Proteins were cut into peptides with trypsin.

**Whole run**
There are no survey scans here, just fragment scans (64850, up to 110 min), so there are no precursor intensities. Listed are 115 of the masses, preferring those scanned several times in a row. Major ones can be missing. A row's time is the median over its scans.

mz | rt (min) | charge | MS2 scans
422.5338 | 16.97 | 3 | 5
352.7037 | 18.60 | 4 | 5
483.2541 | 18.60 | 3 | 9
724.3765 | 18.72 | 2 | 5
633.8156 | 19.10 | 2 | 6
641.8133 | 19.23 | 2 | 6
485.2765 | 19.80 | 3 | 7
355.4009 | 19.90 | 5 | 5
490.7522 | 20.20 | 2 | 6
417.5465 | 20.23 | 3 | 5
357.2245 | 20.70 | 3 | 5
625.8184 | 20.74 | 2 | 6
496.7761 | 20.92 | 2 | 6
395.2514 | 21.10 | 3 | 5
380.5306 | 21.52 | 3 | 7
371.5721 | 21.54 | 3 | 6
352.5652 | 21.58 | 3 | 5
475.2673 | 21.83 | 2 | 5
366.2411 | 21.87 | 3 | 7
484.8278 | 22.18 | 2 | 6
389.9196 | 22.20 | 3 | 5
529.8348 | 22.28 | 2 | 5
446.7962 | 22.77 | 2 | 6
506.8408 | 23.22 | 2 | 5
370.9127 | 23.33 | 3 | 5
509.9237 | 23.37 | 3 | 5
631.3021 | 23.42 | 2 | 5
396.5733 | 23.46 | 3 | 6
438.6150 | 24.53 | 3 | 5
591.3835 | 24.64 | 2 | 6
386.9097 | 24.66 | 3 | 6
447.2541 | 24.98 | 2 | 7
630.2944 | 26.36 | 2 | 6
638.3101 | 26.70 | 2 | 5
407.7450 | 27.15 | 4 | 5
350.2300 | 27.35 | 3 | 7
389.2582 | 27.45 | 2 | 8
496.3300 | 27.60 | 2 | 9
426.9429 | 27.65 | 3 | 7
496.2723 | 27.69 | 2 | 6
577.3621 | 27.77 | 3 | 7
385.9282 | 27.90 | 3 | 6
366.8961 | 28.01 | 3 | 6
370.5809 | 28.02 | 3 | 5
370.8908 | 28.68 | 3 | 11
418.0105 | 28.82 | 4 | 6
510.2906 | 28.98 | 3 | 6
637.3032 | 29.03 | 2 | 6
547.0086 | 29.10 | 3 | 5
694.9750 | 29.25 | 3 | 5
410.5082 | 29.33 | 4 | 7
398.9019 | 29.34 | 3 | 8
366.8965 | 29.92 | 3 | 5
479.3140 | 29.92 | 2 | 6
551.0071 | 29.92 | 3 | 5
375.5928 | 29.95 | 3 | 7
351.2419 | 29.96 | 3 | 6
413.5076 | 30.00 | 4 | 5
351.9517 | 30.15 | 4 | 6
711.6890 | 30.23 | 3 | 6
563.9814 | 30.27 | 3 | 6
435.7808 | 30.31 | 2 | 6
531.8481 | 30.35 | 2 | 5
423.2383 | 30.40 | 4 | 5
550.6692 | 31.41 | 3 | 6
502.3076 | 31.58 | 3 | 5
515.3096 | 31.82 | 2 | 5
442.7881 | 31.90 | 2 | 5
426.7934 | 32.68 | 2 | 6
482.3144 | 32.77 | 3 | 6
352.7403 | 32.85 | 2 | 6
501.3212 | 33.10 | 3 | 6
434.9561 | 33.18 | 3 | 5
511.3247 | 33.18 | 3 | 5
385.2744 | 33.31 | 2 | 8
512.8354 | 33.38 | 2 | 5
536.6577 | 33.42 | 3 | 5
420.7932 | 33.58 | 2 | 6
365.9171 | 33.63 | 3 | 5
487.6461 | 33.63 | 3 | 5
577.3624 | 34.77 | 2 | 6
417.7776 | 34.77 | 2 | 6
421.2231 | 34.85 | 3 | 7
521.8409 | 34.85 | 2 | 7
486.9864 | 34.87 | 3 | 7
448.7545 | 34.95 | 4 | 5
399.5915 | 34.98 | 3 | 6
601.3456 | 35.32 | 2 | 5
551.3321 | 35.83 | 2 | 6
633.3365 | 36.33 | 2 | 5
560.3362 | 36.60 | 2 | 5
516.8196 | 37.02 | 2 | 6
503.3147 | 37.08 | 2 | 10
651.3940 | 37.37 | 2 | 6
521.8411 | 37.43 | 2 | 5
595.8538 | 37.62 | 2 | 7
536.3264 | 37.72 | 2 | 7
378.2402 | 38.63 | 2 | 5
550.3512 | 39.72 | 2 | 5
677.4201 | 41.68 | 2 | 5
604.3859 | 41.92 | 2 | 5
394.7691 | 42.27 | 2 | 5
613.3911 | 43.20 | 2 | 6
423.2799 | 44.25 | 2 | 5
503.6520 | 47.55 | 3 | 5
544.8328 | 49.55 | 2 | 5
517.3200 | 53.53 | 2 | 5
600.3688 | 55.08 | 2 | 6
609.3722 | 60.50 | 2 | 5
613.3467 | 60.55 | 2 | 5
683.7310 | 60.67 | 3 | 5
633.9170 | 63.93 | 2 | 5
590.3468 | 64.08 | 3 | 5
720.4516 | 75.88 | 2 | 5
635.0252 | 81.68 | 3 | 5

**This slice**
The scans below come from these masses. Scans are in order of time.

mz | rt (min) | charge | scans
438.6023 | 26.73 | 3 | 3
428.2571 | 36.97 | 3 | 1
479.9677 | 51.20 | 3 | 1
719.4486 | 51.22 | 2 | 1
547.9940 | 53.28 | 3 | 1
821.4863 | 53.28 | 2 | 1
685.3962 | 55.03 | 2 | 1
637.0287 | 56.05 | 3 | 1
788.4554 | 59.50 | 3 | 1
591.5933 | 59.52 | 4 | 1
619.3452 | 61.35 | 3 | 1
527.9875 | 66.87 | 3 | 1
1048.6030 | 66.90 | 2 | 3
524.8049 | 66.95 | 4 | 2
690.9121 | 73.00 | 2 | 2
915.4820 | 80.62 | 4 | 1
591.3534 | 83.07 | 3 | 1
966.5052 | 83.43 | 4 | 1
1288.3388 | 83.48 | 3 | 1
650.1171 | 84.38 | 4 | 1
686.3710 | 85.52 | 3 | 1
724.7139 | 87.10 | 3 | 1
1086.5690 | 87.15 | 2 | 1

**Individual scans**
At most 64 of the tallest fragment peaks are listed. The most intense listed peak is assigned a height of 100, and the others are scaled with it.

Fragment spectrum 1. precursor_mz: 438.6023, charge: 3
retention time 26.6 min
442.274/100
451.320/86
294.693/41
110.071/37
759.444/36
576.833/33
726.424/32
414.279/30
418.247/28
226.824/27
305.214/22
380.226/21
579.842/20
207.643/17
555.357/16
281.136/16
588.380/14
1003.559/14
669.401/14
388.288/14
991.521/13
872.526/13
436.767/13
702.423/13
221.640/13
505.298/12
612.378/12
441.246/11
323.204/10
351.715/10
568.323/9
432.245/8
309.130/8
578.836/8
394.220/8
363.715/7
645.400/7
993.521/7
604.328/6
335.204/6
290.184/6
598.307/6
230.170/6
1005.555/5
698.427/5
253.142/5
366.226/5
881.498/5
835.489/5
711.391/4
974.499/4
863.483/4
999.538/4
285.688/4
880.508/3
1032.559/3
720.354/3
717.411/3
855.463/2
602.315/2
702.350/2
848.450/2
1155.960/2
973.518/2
Annotated peaks: imm(H) (110.071); b1 2+ (221.640); y2 2+ (294.693); cleaved tag (305.214); int(GGGH) (309.130); y3 2+ (323.204); b4 2+ (335.204); y4 2+ (351.715); b5 2+ (363.715); y5 2+ (380.226); a1 (414.279); b6 2+ (432.245); y6 2+ (436.767); b1 (442.274); y1 (451.320); b2 (555.357); y2 (588.380); b3 (612.378); y3 (645.400); b4 (669.401); a5 (698.427); y4 (702.423); b5 (726.424); y5 (759.444); a6 (835.489); b6 (863.483); y6 (872.526)
ID: [TMTpro]-HIGGGHK[TMTpro]
Confidence: almost certain, 99%
Other contenders: none found

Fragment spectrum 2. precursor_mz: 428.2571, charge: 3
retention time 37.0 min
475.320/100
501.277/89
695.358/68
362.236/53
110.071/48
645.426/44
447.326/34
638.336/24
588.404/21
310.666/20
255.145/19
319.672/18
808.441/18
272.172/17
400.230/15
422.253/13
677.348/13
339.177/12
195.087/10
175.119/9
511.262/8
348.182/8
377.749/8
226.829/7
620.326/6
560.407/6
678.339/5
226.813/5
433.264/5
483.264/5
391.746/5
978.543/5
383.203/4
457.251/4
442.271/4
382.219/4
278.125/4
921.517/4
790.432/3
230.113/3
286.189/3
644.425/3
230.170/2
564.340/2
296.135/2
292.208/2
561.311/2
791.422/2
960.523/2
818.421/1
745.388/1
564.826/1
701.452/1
Annotated peaks: imm(H) (110.071); y1 (175.119); int(GH) (195.087); int(TQ) (230.113); y2-NH3 (255.145); y2 (272.172); int(GHT-H2O) (278.125); int(GHT) (296.135); y5-H2O 2+ (310.666); y5 2+ (319.672); y6-H2O 2+ (339.177); y6 2+ (348.182); b1 (362.236); y3-H2O (382.219); y3-NH3 (383.203); b5 2+ (391.746); y3 (400.230); p-H2O 3+ (422.253); b6-H2O 2+ (433.264); b6 2+ (442.271); a2 (447.326); b2 (475.320); y4-H2O (483.264); y4 (501.277); a3 (560.407); b3 (588.404); y5-H2O (620.326); y5 (638.336); b4 (645.426); y6-H2O (677.348); y6 (695.358); y7-H2O (790.432); y7-NH3 (791.422); y7 (808.441); y8 (921.517)
ID: [TMTpro]-GLIGHTQPR
Confidence: almost certain, 99%
Other contenders: none found

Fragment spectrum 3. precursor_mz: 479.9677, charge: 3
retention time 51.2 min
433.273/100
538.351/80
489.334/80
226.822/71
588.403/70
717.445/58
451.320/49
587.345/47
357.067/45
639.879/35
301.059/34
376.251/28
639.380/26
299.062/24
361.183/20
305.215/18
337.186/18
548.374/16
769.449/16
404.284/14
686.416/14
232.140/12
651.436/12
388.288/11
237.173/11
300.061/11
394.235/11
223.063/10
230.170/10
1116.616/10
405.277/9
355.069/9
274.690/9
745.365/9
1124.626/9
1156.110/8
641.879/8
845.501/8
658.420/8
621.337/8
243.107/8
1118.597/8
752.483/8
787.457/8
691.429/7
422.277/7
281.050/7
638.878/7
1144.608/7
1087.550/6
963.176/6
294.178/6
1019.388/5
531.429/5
Annotated peaks: cleaved tag (305.215); a1 (405.277); b1 (433.273); y1 (451.320); y2 (538.351); b3 (587.345); y3 (651.436); a4 (658.420); b4 (686.416); y4 (752.483); b5-H2O (769.449); b5 (787.457)
ID: [TMTpro]-QPGVTISK[TMTpro]
Confidence: almost certain, 99%
Other contenders: none found

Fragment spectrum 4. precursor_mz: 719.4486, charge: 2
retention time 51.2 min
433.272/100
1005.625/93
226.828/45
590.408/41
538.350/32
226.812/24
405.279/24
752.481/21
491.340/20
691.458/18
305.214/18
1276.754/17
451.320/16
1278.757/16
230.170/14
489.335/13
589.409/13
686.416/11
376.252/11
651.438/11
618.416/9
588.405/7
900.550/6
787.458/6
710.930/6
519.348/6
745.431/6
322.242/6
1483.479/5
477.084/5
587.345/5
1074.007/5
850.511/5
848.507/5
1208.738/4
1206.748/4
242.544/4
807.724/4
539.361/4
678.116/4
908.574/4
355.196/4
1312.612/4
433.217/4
Same neutral mass as scan 3, in a different charge state and at about the same time. Recurring here: scan 3's b1, b3, b4, b5, y1, y2, y3 and y4.
Annotated peaks: cleaved tag (305.214); int(PGVT) (355.196); a1 (405.279); b1 (433.272); y1 (451.320); y2 (538.350); b3 (587.345); y3 (651.438); b4 (686.416); p-NH3 2+ (710.930); y4 (752.481); b5 (787.458); b6 (900.550); y6 (908.574); y7 (1005.625)
ID: [TMTpro]-QPGVTISK[TMTpro]
Confidence: almost certain, 99%
Other contenders: none found

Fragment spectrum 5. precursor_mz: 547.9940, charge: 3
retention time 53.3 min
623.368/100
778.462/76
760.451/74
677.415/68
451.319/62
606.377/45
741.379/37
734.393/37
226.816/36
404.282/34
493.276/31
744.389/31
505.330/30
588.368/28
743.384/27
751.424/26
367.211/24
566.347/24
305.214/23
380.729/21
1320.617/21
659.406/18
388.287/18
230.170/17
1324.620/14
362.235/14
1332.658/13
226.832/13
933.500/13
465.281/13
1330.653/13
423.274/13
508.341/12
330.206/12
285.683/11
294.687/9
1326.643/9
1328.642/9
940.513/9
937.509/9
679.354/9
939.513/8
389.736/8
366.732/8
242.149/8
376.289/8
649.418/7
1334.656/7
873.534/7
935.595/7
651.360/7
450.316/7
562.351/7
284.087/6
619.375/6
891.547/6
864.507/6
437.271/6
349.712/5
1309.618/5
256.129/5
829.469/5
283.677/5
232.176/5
Annotated peaks: int(LQ) (242.149); y2 2+ (283.677); cleaved tag (305.214); y4-H2O 2+ (367.211); a1 (376.289); b1 (404.282); y1 (451.319); b2 (505.330); y2 (566.347); b3-H2O (588.368); b3 (606.377); y3 (623.368); a4 (649.418); b4-H2O (659.406); b4 (677.415); y4-NH3 (734.393); y4 (751.424); b5-H2O (760.451); b5 (778.462); y5 (864.507); b6-H2O (873.534); b6 (891.547)
ID: [TMTpro]-VTTATLQGDK[TMTpro]
Confidence: almost certain, 99%
Other contenders: none found

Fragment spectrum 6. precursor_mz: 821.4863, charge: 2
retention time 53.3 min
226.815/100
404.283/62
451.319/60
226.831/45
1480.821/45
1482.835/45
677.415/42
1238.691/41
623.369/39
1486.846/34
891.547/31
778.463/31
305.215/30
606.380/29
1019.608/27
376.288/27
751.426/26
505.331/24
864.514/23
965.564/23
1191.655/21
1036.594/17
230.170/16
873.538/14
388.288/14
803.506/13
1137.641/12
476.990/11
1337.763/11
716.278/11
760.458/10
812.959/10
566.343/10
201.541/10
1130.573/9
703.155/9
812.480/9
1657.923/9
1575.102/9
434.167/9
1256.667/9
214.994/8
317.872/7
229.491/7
The same neutral mass as scan 5, in a different charge state and at about the same time. Shared peaks include scan 5's b4, b5, b6, y1, y2, y3, y4 and y5.
Annotated peaks: cleaved tag (305.215); a1 (376.288); b1 (404.283); y1 (451.319); b2 (505.331); y2 (566.343); b3 (606.380); y3 (623.369); b4 (677.415); y4 (751.426); b5-H2O (760.458); b5 (778.463); p-H2O 2+ (812.480); y5 (864.514); b6-H2O (873.538); b6 (891.547); y6 (965.564); b7 (1019.608); y7 (1036.594); y8 (1137.641); b9 (1191.655); y9 (1238.691)
ID: [TMTpro]-VTTATLQGDK[TMTpro]
Confidence: almost certain, 99%
Other contenders: none found

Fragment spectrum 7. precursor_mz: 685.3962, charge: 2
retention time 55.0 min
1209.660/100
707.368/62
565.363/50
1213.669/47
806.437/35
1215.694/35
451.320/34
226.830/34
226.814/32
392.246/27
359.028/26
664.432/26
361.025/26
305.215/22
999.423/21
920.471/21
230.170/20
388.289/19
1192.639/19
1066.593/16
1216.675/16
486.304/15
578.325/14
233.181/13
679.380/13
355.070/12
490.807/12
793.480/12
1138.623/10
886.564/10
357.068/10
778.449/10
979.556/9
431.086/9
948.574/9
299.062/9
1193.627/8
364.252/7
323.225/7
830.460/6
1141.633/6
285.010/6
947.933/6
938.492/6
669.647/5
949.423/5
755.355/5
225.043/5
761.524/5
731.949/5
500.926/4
Annotated peaks: none
ID: no confident match

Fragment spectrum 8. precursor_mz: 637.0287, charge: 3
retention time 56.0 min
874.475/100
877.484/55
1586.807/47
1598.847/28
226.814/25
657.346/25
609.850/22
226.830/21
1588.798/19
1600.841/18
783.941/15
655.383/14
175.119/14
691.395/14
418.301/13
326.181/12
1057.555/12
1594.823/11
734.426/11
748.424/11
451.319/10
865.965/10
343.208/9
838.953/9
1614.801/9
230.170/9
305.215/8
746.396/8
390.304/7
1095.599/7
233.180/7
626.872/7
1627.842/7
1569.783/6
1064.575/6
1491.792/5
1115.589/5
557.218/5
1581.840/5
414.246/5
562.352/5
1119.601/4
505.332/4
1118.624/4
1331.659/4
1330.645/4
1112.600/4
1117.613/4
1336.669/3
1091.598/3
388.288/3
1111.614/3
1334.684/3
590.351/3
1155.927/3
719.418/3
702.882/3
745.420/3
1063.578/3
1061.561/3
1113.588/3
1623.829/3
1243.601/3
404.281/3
Annotated peaks: y1 (175.119); cleaved tag (305.215); y3-NH3 (326.181); y3 (343.208); a1 (390.304); y4 (414.246); b1 (418.301); b2 (505.332); b5 2+ (562.352); y8 2+ (609.850); b6 2+ (626.872); b7 2+ (655.383); y6 (657.346); b4 (691.395); y10 2+ (702.882); y11 2+ (746.396); b8 2+ (748.424); b9 2+ (783.941); y11 (1491.792)
ID: [TMTpro]-LSADK[TMTpro]EGWAPAR
Confidence: almost certain, 99%
Other contenders: none found

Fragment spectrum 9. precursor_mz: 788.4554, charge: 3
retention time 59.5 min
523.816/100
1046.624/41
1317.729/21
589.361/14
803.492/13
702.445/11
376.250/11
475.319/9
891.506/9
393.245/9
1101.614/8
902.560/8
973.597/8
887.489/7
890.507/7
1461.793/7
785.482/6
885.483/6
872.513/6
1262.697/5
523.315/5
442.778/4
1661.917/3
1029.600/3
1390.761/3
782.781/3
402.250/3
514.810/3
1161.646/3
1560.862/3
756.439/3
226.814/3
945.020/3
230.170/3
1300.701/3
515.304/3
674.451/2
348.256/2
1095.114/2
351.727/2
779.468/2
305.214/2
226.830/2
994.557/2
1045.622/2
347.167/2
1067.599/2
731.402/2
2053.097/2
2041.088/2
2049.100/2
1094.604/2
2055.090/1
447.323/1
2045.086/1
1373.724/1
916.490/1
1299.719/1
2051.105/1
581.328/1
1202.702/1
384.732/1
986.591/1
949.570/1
Annotated peaks: cleaved tag (305.214); y3 (347.167); a1 (348.256); b1 (376.250); a2 (447.323); b2 (475.319); y7-H2O 2+ (514.810); y7-NH3 2+ (515.304); y7 2+ (523.816); y8 2+ (581.328); b3 (589.361); a4 (674.451); b4 (702.445); y11 2+ (731.402); y4 (779.468); p-NH3 3+ (782.781); b5-H2O (785.482); b5 (803.492); int(PGIK[TMTpro]GD) (872.513); b6 (902.560); y15 2+ (945.020); y6 (949.570); b7 (973.597); y16 2+ (994.557); y7-NH3 (1029.600); y7 (1046.624); b16 2+ (1095.114); y8 (1161.646); b9 (1202.702); y9 (1262.697); b10-H2O (1299.719); b10-NH3 (1300.701); b10 (1317.729); y10-NH3 (1373.724); y10 (1390.761); y11 (1461.793); y12 (1560.862); y13 (1661.917)
ID: [TMTpro]-AVNLTVAQTDPGIK[TMTpro]GDR
Confidence: almost certain, 99%
Other contenders: none found

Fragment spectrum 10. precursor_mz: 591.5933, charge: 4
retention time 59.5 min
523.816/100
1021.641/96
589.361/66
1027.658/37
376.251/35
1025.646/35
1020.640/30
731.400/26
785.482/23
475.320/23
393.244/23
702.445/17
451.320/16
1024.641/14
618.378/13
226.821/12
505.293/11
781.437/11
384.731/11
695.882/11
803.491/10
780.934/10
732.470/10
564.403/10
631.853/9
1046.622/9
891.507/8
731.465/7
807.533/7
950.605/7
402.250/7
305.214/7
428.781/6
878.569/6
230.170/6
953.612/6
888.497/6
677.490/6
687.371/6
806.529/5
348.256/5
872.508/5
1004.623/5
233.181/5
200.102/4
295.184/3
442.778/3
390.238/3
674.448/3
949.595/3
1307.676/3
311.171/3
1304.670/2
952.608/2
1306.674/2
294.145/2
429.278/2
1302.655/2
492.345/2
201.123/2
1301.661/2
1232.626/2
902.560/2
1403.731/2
The same neutral mass as scan 9, at another charge and at about the same time. Recurring here: scan 9's b2, b3, b4, b5, b6, y7, y7 2+ and y11 2+.
Annotated peaks: int(AQ) (200.102); int(TV) (201.123); cleaved tag (305.214); a1 (348.256); b1 (376.251); y4 2+ (390.238); b2 (475.320); y7 2+ (523.816); b3 (589.361); y9 2+ (631.853); a4 (674.448); y10-NH3 2+ (687.371); y10 2+ (695.882); b4 (702.445); y11 2+ (731.400); y12 2+ (780.934); y12 2+ 13C (781.437); b5-H2O (785.482); b5 (803.491); int(PGIK[TMTpro]GD) (872.508); b6 (902.560); y7 (1046.622)
ID: [TMTpro]-AVNLTVAQTDPGIK[TMTpro]GDR
Confidence: almost certain, 99%
Other contenders: none found

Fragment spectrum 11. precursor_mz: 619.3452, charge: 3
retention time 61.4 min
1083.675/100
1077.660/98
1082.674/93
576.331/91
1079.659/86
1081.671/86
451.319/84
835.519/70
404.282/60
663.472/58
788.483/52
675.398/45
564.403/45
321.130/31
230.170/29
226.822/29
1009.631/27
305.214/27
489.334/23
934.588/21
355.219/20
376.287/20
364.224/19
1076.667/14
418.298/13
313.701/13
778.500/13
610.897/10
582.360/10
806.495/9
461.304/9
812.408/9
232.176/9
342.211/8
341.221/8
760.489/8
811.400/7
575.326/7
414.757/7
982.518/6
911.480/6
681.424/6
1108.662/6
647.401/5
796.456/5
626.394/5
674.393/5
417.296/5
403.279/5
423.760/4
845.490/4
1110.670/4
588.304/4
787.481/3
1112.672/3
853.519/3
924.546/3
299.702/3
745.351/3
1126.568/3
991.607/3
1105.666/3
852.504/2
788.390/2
Annotated peaks: cleaved tag (305.214); b3 2+ (313.701); y3 2+ (341.221); b4-H2O 2+ (355.219); b4 2+ (364.224); b1 (418.298); y1 (451.319); b2 (489.334); y2 (582.360); b8 2+ (588.304); b3 (626.394); y3 (681.424); y4 (796.456); y5 (911.480); y6 (982.518)
ID: [TMTpro]-IAHTFAN[Deamidated]DVMK[TMTpro]
Confidence: almost certain, 99%
Other contenders: none found

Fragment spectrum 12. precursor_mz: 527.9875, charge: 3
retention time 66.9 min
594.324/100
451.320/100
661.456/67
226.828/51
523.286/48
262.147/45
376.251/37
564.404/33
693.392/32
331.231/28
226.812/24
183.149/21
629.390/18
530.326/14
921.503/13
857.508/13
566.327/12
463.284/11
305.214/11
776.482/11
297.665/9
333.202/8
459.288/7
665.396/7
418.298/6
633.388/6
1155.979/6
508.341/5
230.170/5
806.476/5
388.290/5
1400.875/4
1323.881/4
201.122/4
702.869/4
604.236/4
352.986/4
Annotated peaks: cleaved tag (305.214); y3 2+ (331.231); b1 (376.251); y1 (451.320); b2-CH4SO (459.288); b2 (523.286); b3-CH4SO (530.326); y2 (564.404); a3 (566.327); b3 (594.324); b4-CH4SO (629.390); y3 (661.456); a4 (665.396); b4 (693.392); y4 (776.482); b5 (806.476); b6-CH4SO (857.508); b6 (921.503)
ID: [TMTpro]-AM[Oxidation]AVLDPIK[TMTpro]
Confidence: almost certain, 99%
Other contenders: none found

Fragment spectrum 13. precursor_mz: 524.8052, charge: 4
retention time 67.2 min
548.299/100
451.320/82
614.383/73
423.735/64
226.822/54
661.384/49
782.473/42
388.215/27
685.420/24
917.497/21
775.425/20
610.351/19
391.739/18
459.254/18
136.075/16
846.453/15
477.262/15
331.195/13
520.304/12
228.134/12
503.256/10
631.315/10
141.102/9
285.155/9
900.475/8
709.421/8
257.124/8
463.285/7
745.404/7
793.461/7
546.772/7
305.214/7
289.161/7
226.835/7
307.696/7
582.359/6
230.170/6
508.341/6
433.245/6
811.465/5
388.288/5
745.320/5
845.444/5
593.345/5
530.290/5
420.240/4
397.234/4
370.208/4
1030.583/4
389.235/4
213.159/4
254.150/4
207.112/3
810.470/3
Annotated peaks: imm(Y) (136.075); int(IV) (213.159); int(LN) (228.134); int(NAA) (257.124); int(VGQ) (285.155); cleaved tag (305.214); y2 2+ (307.696); int(ALNA) (370.208); y4 2+ (391.739); b1 (420.240); y1 (451.320); b2-H2O (459.254); b2 (477.262); p-H2O 4+ (520.304); b3-H2O (530.290); b3 (548.299); y2 (614.383); b4 (661.384); y3 (685.420); b5 (775.425); y4 (782.473); y13 2+ (810.470); b7-NH3 (900.475); b7 (917.497); b8 (1030.583)
ID: [TMTpro]-N[Deamidated]GALNAAIVGQPAYK[TMTpro]
Confidence: almost certain, 99%
Other contenders: none found

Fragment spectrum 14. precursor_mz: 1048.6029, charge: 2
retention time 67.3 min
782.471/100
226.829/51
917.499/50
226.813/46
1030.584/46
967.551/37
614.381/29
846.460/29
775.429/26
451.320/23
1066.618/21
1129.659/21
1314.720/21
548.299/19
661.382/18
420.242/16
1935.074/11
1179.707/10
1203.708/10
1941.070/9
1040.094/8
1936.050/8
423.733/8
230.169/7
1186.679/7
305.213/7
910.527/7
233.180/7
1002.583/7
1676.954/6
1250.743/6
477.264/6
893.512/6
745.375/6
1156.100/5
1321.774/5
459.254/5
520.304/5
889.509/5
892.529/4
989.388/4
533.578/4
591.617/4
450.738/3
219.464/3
Same neutral mass as scan 13, in a different charge state and at about the same time. Recurring here: that scan's b3, b4, b5, b7, b8, y1, y2 and y4.
Annotated peaks: cleaved tag (305.213); b1 (420.242); y1 (451.320); b2-H2O (459.254); b2 (477.264); a3 (520.304); b3 (548.299); y2 (614.381); b4 (661.382); b5 (775.429); y4 (782.471); b6 (846.460); a7 (889.509); y5-NH3 (893.512); y5 (910.527); b7 (917.499); y6 (967.551); a8 (1002.583); b8 (1030.584); p-NH3 2+ (1040.094); y7 (1066.618); b9 (1129.659); y8 (1179.707); b10 (1186.679); y9 (1250.743); b11 (1314.720); y10 (1321.774); y14 (1676.954)
ID: [TMTpro]-N[Deamidated]GALNAAIVGQPAYK[TMTpro]
Confidence: almost certain, 99%
Other contenders: none found

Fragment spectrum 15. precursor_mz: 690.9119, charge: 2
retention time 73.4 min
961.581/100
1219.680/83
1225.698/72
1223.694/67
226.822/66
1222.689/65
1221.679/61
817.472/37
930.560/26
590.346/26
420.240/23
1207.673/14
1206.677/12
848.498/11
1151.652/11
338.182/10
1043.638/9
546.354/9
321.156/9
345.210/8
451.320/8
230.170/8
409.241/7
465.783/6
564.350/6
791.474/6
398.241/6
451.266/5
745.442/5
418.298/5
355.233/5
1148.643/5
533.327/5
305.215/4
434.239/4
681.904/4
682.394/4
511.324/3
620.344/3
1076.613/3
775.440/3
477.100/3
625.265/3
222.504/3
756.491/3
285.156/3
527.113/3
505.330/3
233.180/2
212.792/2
Annotated peaks: int(GVQ) (285.156); cleaved tag (305.215); y2-NH3 (321.156); y2 (338.182); int(QLI) (355.233); int(LGVQ) (398.241); b1 (420.240); y3-NH3 (434.239); y3 (451.266); a2 (505.330); b2 (533.327); y4 (564.350); b3 (590.346); p-H2O 2+ (681.904); p-NH3 2+ (682.394); y6 (791.474); b5 (817.472); y7 (848.498); b6 (930.560); y8 (961.581); b7 (1043.638)
ID: [TMTpro]-DLGVQLIYR
Confidence: almost certain, 99%
Other contenders: none found

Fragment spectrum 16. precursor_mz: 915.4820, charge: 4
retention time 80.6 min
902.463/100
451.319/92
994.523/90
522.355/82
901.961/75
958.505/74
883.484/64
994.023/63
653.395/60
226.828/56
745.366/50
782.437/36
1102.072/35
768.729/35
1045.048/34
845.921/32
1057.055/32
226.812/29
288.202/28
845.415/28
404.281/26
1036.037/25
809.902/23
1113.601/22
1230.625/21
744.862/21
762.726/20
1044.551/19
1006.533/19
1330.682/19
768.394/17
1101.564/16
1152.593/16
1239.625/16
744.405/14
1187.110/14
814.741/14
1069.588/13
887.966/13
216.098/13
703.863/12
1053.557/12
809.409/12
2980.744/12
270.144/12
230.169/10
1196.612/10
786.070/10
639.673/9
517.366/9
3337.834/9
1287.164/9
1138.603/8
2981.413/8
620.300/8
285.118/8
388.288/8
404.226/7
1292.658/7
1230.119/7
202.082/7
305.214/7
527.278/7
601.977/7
Annotated peaks: int(TN) (216.098); cleaved tag (305.214); b1 (404.281); y1 (451.319); b2 (517.366); y2 (522.355); y3 (653.395); b10 2+ (703.863); y4 (782.437); b12 2+ (809.902); b13 2+ (845.415); b13 2+ 13C (845.921); y5 (883.484); b14 2+ (901.961); b14 2+ 13C (902.463); b15 2+ (958.505); b16 2+ (994.023); b16 2+ 13C (994.523); b17-NH3 2+ (1036.037); b17 2+ (1044.551); b17 2+ 13C (1045.048); y7 (1069.588); b18 2+ (1101.564); b18 2+ 13C (1102.072); b21-H2O 2+ (1230.119)
ID: [TMTpro]-VIGEC[Carbamidomethyl]AGQMRPDAIIATNTSSLSVTEMAK[TMTpro]
Confidence: almost certain, 99%
Other contenders: none found

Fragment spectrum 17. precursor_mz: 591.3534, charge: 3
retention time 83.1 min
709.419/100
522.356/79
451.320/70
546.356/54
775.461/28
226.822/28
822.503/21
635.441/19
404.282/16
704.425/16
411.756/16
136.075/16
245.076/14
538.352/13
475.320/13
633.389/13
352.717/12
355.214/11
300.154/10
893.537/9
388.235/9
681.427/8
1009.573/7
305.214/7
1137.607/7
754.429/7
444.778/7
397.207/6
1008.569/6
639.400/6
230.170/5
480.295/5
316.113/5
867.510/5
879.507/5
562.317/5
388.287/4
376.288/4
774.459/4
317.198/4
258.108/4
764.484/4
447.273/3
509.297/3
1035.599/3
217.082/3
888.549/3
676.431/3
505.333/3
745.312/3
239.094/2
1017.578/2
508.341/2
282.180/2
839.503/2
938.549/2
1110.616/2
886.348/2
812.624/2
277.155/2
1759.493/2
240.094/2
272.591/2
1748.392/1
Annotated peaks: imm(Y) (136.075); int(DE-CO) (217.082); int(DE) (245.076); int(YL) (277.155); int(LAD) (300.154); cleaved tag (305.214); int(ADE) (316.113); a1 (376.288); b1 (404.282); y1 (451.320); b2 (475.320); y2-NH3 (505.333); y2 (522.356); b3 (546.356); y3 (635.441); a4 (681.427); b4 (709.419); y4 (764.484); b5 (822.503); y5 (879.507); b6 (893.537); b7 (1008.569); b7 13C (1009.573); b8 (1137.607)
ID: [TMTpro]-VAAYLADEIAK[TMTpro]
Confidence: almost certain, 99%
Other contenders: none found

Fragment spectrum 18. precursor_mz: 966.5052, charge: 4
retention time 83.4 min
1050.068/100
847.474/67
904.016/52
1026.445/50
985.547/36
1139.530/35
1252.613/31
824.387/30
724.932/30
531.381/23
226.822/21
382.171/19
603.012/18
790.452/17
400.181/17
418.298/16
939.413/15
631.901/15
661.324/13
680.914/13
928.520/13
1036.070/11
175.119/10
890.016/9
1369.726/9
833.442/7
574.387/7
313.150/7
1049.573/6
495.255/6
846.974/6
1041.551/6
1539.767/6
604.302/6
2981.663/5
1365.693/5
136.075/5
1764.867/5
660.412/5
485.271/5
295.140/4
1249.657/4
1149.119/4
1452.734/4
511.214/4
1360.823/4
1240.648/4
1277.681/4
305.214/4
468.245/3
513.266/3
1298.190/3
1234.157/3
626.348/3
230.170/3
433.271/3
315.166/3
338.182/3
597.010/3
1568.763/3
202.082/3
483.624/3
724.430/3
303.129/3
Annotated peaks: imm(Y) (136.075); y1 (175.119); int(NS) (202.082); int(PTN-H2O) (295.140); int(TNS) (303.129); cleaved tag (305.214); int(PTN) (313.150); int(NSI) (315.166); int(PTNS) (400.181); b1 (418.298); int(PTNSI) (513.266); b2 (531.381); b5 2+ (574.387); y5 (604.302); int(PTNSII) (626.348); b6 2+ (631.901); b7 2+ (660.412); y6 (661.324); b8 2+ (724.932); b9 2+ (790.452); y7 (824.387); b10 2+ (847.474); b11 2+ (904.016); y8 (939.413); b12 2+ (985.547); y9 (1026.445); b13-NH3 2+ (1041.551); b13 2+ (1050.068); y10 (1139.530); b15 2+ (1149.119); b17-H2O 2+ (1240.648); b17 2+ (1249.657); y11 (1252.613); y12 (1365.693); y13 (1452.734); y16 (1764.867)
ID: [TMTpro]-ILPSK[TMTpro]DGEMNIYEPTNSIIISDYGSNIDR
Confidence: almost certain, 99%
Other contenders: none found

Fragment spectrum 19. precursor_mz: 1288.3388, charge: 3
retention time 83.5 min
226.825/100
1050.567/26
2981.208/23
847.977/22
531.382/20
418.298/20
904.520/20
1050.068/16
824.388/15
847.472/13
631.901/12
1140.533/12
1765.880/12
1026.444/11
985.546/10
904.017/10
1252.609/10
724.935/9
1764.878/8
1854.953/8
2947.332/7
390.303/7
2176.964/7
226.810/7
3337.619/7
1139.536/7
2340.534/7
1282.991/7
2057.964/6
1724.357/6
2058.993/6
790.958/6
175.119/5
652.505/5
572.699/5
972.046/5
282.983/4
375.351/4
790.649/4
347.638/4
The same neutral mass as scan 18, at another charge and at about the same time. Recurring here: that scan's b12 2+, b13 2+, y1, y7, y9, y10, y11 and y16.
Annotated peaks: y1 (175.119); a1 (390.303); b1 (418.298); b2 (531.382); b6 2+ (631.901); b8 2+ (724.935); y7 (824.388); b10 2+ (847.472); b10 2+ 13C (847.977); b11 2+ (904.017); b11 2+ 13C (904.520); b12 2+ (985.546); y9 (1026.444); b13 2+ (1050.068); b13 2+ 13C (1050.567); y10 (1139.536); y11 (1252.609); y16 (1764.878); y16 13C (1765.880)
ID: [TMTpro]-ILPSK[TMTpro]DGEMNIYEPTNSIIISDYGSNIDR
Confidence: highly likely, 90%
Other contenders: none found

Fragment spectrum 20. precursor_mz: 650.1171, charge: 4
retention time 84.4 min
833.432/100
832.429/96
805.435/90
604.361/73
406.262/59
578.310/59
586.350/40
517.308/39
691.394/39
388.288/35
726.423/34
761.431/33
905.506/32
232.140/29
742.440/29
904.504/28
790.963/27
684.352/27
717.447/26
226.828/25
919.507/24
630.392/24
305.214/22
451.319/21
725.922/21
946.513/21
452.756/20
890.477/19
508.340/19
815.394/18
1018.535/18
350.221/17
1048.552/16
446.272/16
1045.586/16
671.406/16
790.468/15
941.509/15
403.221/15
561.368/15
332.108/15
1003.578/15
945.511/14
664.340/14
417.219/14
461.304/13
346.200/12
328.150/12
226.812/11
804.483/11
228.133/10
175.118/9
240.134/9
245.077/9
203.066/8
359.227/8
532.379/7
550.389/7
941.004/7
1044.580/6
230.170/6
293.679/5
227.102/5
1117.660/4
Annotated peaks: y1 (175.118); cleaved tag (305.214); int(SDE) (332.108); b1 (406.262); y4 (446.272); y5 (517.308); b3-H2O (586.350); b3 (604.361); y6 (630.392); b4 (717.447); y10 2+ (725.922); y10 2+ 13C (726.423); y7 (761.431); b9 2+ (790.468); b9 2+ 13C (790.963); b5 (804.483); y8 (890.477); b6 (919.507); y14 2+ (941.004); y9 (1018.535); b7 (1048.552)
ID: [TMTpro]-TPTISDEVK[TMTpro]QEMLAVATR
Confidence: almost certain, 99%
Other contenders: none found
Likely co-fragmented peptide: [TMTpro]-SGEINVVIPAAVFDGR, charge 3, m/z 650.03; its peaks: y2 (232.140); b3 (578.310); y6 (664.340); b4 (691.394); b5 (805.435); y8 (832.429); b6 (904.504); y9 (945.511); b7 (1003.578); y10 (1044.580)

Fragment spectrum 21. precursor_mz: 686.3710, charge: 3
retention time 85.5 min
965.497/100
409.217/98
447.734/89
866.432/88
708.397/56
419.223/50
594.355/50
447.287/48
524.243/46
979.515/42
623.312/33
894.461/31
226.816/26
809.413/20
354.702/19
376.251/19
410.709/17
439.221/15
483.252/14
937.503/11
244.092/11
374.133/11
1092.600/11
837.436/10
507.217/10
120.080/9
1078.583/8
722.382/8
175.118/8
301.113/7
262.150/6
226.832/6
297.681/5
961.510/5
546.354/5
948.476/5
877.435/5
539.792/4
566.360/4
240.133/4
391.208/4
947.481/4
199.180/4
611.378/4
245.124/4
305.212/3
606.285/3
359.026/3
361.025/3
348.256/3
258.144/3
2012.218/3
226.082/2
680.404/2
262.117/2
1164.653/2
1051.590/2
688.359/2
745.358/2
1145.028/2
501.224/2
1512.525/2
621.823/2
Annotated peaks: imm(F) (120.080); y1 (175.118); int(NE-H2O) (226.082); int(LGS-H2O) (240.133); int(NE) (244.092); y2-NH3 (245.124); int(LGS) (258.144); int(FN) (262.117); y2 (262.150); int(NEG) (301.113); cleaved tag (305.212); a1 (348.256); b1 (376.251); y3-H2O (391.208); y3 (409.217); b2 (447.287); y4-NH3 (507.217); y4 (524.243); a3 (566.360); b3 (594.355); y5-NH3 (606.285); y5 (623.312); a4 (680.404); b4 (708.397); y6 (722.382); y7 (809.413); b5 (837.436); y8 (866.432); b6-NH3 (877.435); b6 (894.461); a7 (937.503); b7-H2O (947.481); b7-NH3 (948.476); y9-H2O (961.510); b7 (965.497); y9 (979.515); b8 (1078.583); y10 (1092.600)
ID: [TMTpro]-AAFNEGAILGSVVN[Deamidated]FSR
Confidence: almost certain, 99%
Other contenders: none found

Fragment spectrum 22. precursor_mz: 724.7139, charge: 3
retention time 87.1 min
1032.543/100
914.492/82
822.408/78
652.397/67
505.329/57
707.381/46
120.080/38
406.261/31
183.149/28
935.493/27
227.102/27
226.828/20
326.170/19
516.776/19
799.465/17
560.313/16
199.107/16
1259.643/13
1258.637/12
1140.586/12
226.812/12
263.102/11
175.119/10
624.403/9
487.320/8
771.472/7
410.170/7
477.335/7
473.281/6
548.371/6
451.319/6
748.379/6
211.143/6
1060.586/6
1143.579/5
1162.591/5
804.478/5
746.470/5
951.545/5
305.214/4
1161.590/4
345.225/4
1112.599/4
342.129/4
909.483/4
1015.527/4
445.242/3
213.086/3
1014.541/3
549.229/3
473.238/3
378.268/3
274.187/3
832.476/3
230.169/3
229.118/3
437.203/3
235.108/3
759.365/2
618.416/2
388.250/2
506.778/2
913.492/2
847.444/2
Annotated peaks: imm(F) (120.080); y1 (175.119); int(PI-CO) (183.149); int(PE-CO) (199.107); int(PI) (211.143); int(DP) (213.086); int(PE) (227.102); int(ID) (229.118); int(FS) (235.108); int(FD) (263.102); y2 (274.187); cleaved tag (305.214); int(PID) (326.170); int(DPE) (342.129); y3 (345.225); a1 (378.268); b1 (406.261); int(FFD) (410.170); int(PIDF) (473.238); y4 (473.281); a2 (477.335); b2-H2O (487.320); b2 (505.329); y9 2+ (516.776); y5 (560.313); a3 (624.403); b3 (652.397); y6 (707.381); a4 (771.472); b4 (799.465); y7 (822.408); b5 (914.492); y8 (935.493); y9-H2O (1014.541); y9-NH3 (1015.527); y9 (1032.543); a7 (1112.599); b7 (1140.586); y10-H2O (1143.579); y10 (1161.590); y10 13C (1162.591); y11 (1258.637); y11 13C (1259.643)
ID: [TMTpro]-TVFFDPEPIDFSQAVR
Confidence: almost certain, 99%
Other contenders: none found

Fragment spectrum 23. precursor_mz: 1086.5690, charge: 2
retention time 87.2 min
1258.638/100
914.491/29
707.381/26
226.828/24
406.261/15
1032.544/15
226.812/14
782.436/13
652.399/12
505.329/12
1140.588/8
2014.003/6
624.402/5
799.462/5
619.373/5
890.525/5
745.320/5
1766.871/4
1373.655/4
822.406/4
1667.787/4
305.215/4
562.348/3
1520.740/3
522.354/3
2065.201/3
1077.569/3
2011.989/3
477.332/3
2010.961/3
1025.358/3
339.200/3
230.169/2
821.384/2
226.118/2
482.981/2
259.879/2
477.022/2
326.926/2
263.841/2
Same neutral mass as scan 22, at another charge and at about the same time. Shared peaks include that scan's b3, b4, b5, b7, y6, y7, y9 and y11.
Annotated peaks: cleaved tag (305.215); b1 (406.261); a2 (477.332); b2 (505.329); a3 (624.402); b3 (652.399); y6 (707.381); b4 (799.462); y7 (822.406); b5 (914.491); y9 (1032.544); p-H2O 2+ (1077.569); b7 (1140.588); y11 (1258.638); y12 (1373.655); y13 (1520.740); y14 (1667.787); y15 (1766.871)
ID: [TMTpro]-TVFFDPEPIDFSQAVR
Confidence: almost certain, 99%
Other contenders: none found

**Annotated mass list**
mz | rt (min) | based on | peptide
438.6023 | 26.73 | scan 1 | [TMTpro]-HIGGGHK[TMTpro]
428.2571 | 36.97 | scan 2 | [TMTpro]-GLIGHTQPR
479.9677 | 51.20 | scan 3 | [TMTpro]-QPGVTISK[TMTpro]
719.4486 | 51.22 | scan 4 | [TMTpro]-QPGVTISK[TMTpro]
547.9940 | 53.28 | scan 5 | [TMTpro]-VTTATLQGDK[TMTpro]
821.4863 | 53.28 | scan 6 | [TMTpro]-VTTATLQGDK[TMTpro]
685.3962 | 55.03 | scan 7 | unknown
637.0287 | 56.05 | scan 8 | [TMTpro]-LSADK[TMTpro]EGWAPAR
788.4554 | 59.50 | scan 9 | [TMTpro]-AVNLTVAQTDPGIK[TMTpro]GDR
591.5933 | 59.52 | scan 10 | [TMTpro]-AVNLTVAQTDPGIK[TMTpro]GDR
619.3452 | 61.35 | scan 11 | [TMTpro]-IAHTFAN[Deamidated]DVMK[TMTpro]
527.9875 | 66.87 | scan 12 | [TMTpro]-AM[Oxidation]AVLDPIK[TMTpro]
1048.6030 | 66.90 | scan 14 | [TMTpro]-N[Deamidated]GALNAAIVGQPAYK[TMTpro]
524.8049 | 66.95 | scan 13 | [TMTpro]-N[Deamidated]GALNAAIVGQPAYK[TMTpro]
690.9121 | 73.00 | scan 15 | [TMTpro]-DLGVQLIYR
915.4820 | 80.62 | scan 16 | [TMTpro]-VIGEC[Carbamidomethyl]AGQMRPDAIIATNTSSLSVTEMAK[TMTpro]
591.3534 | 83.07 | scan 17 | [TMTpro]-VAAYLADEIAK[TMTpro]
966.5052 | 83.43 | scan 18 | [TMTpro]-ILPSK[TMTpro]DGEMNIYEPTNSIIISDYGSNIDR
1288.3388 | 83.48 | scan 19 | [TMTpro]-ILPSK[TMTpro]DGEMNIYEPTNSIIISDYGSNIDR
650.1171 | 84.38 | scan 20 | [TMTpro]-TPTISDEVK[TMTpro]QEMLAVATR
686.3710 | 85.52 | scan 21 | [TMTpro]-AAFNEGAILGSVVN[Deamidated]FSR
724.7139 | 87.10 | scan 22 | [TMTpro]-TVFFDPEPIDFSQAVR
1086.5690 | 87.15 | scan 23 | [TMTpro]-TVFFDPEPIDFSQAVR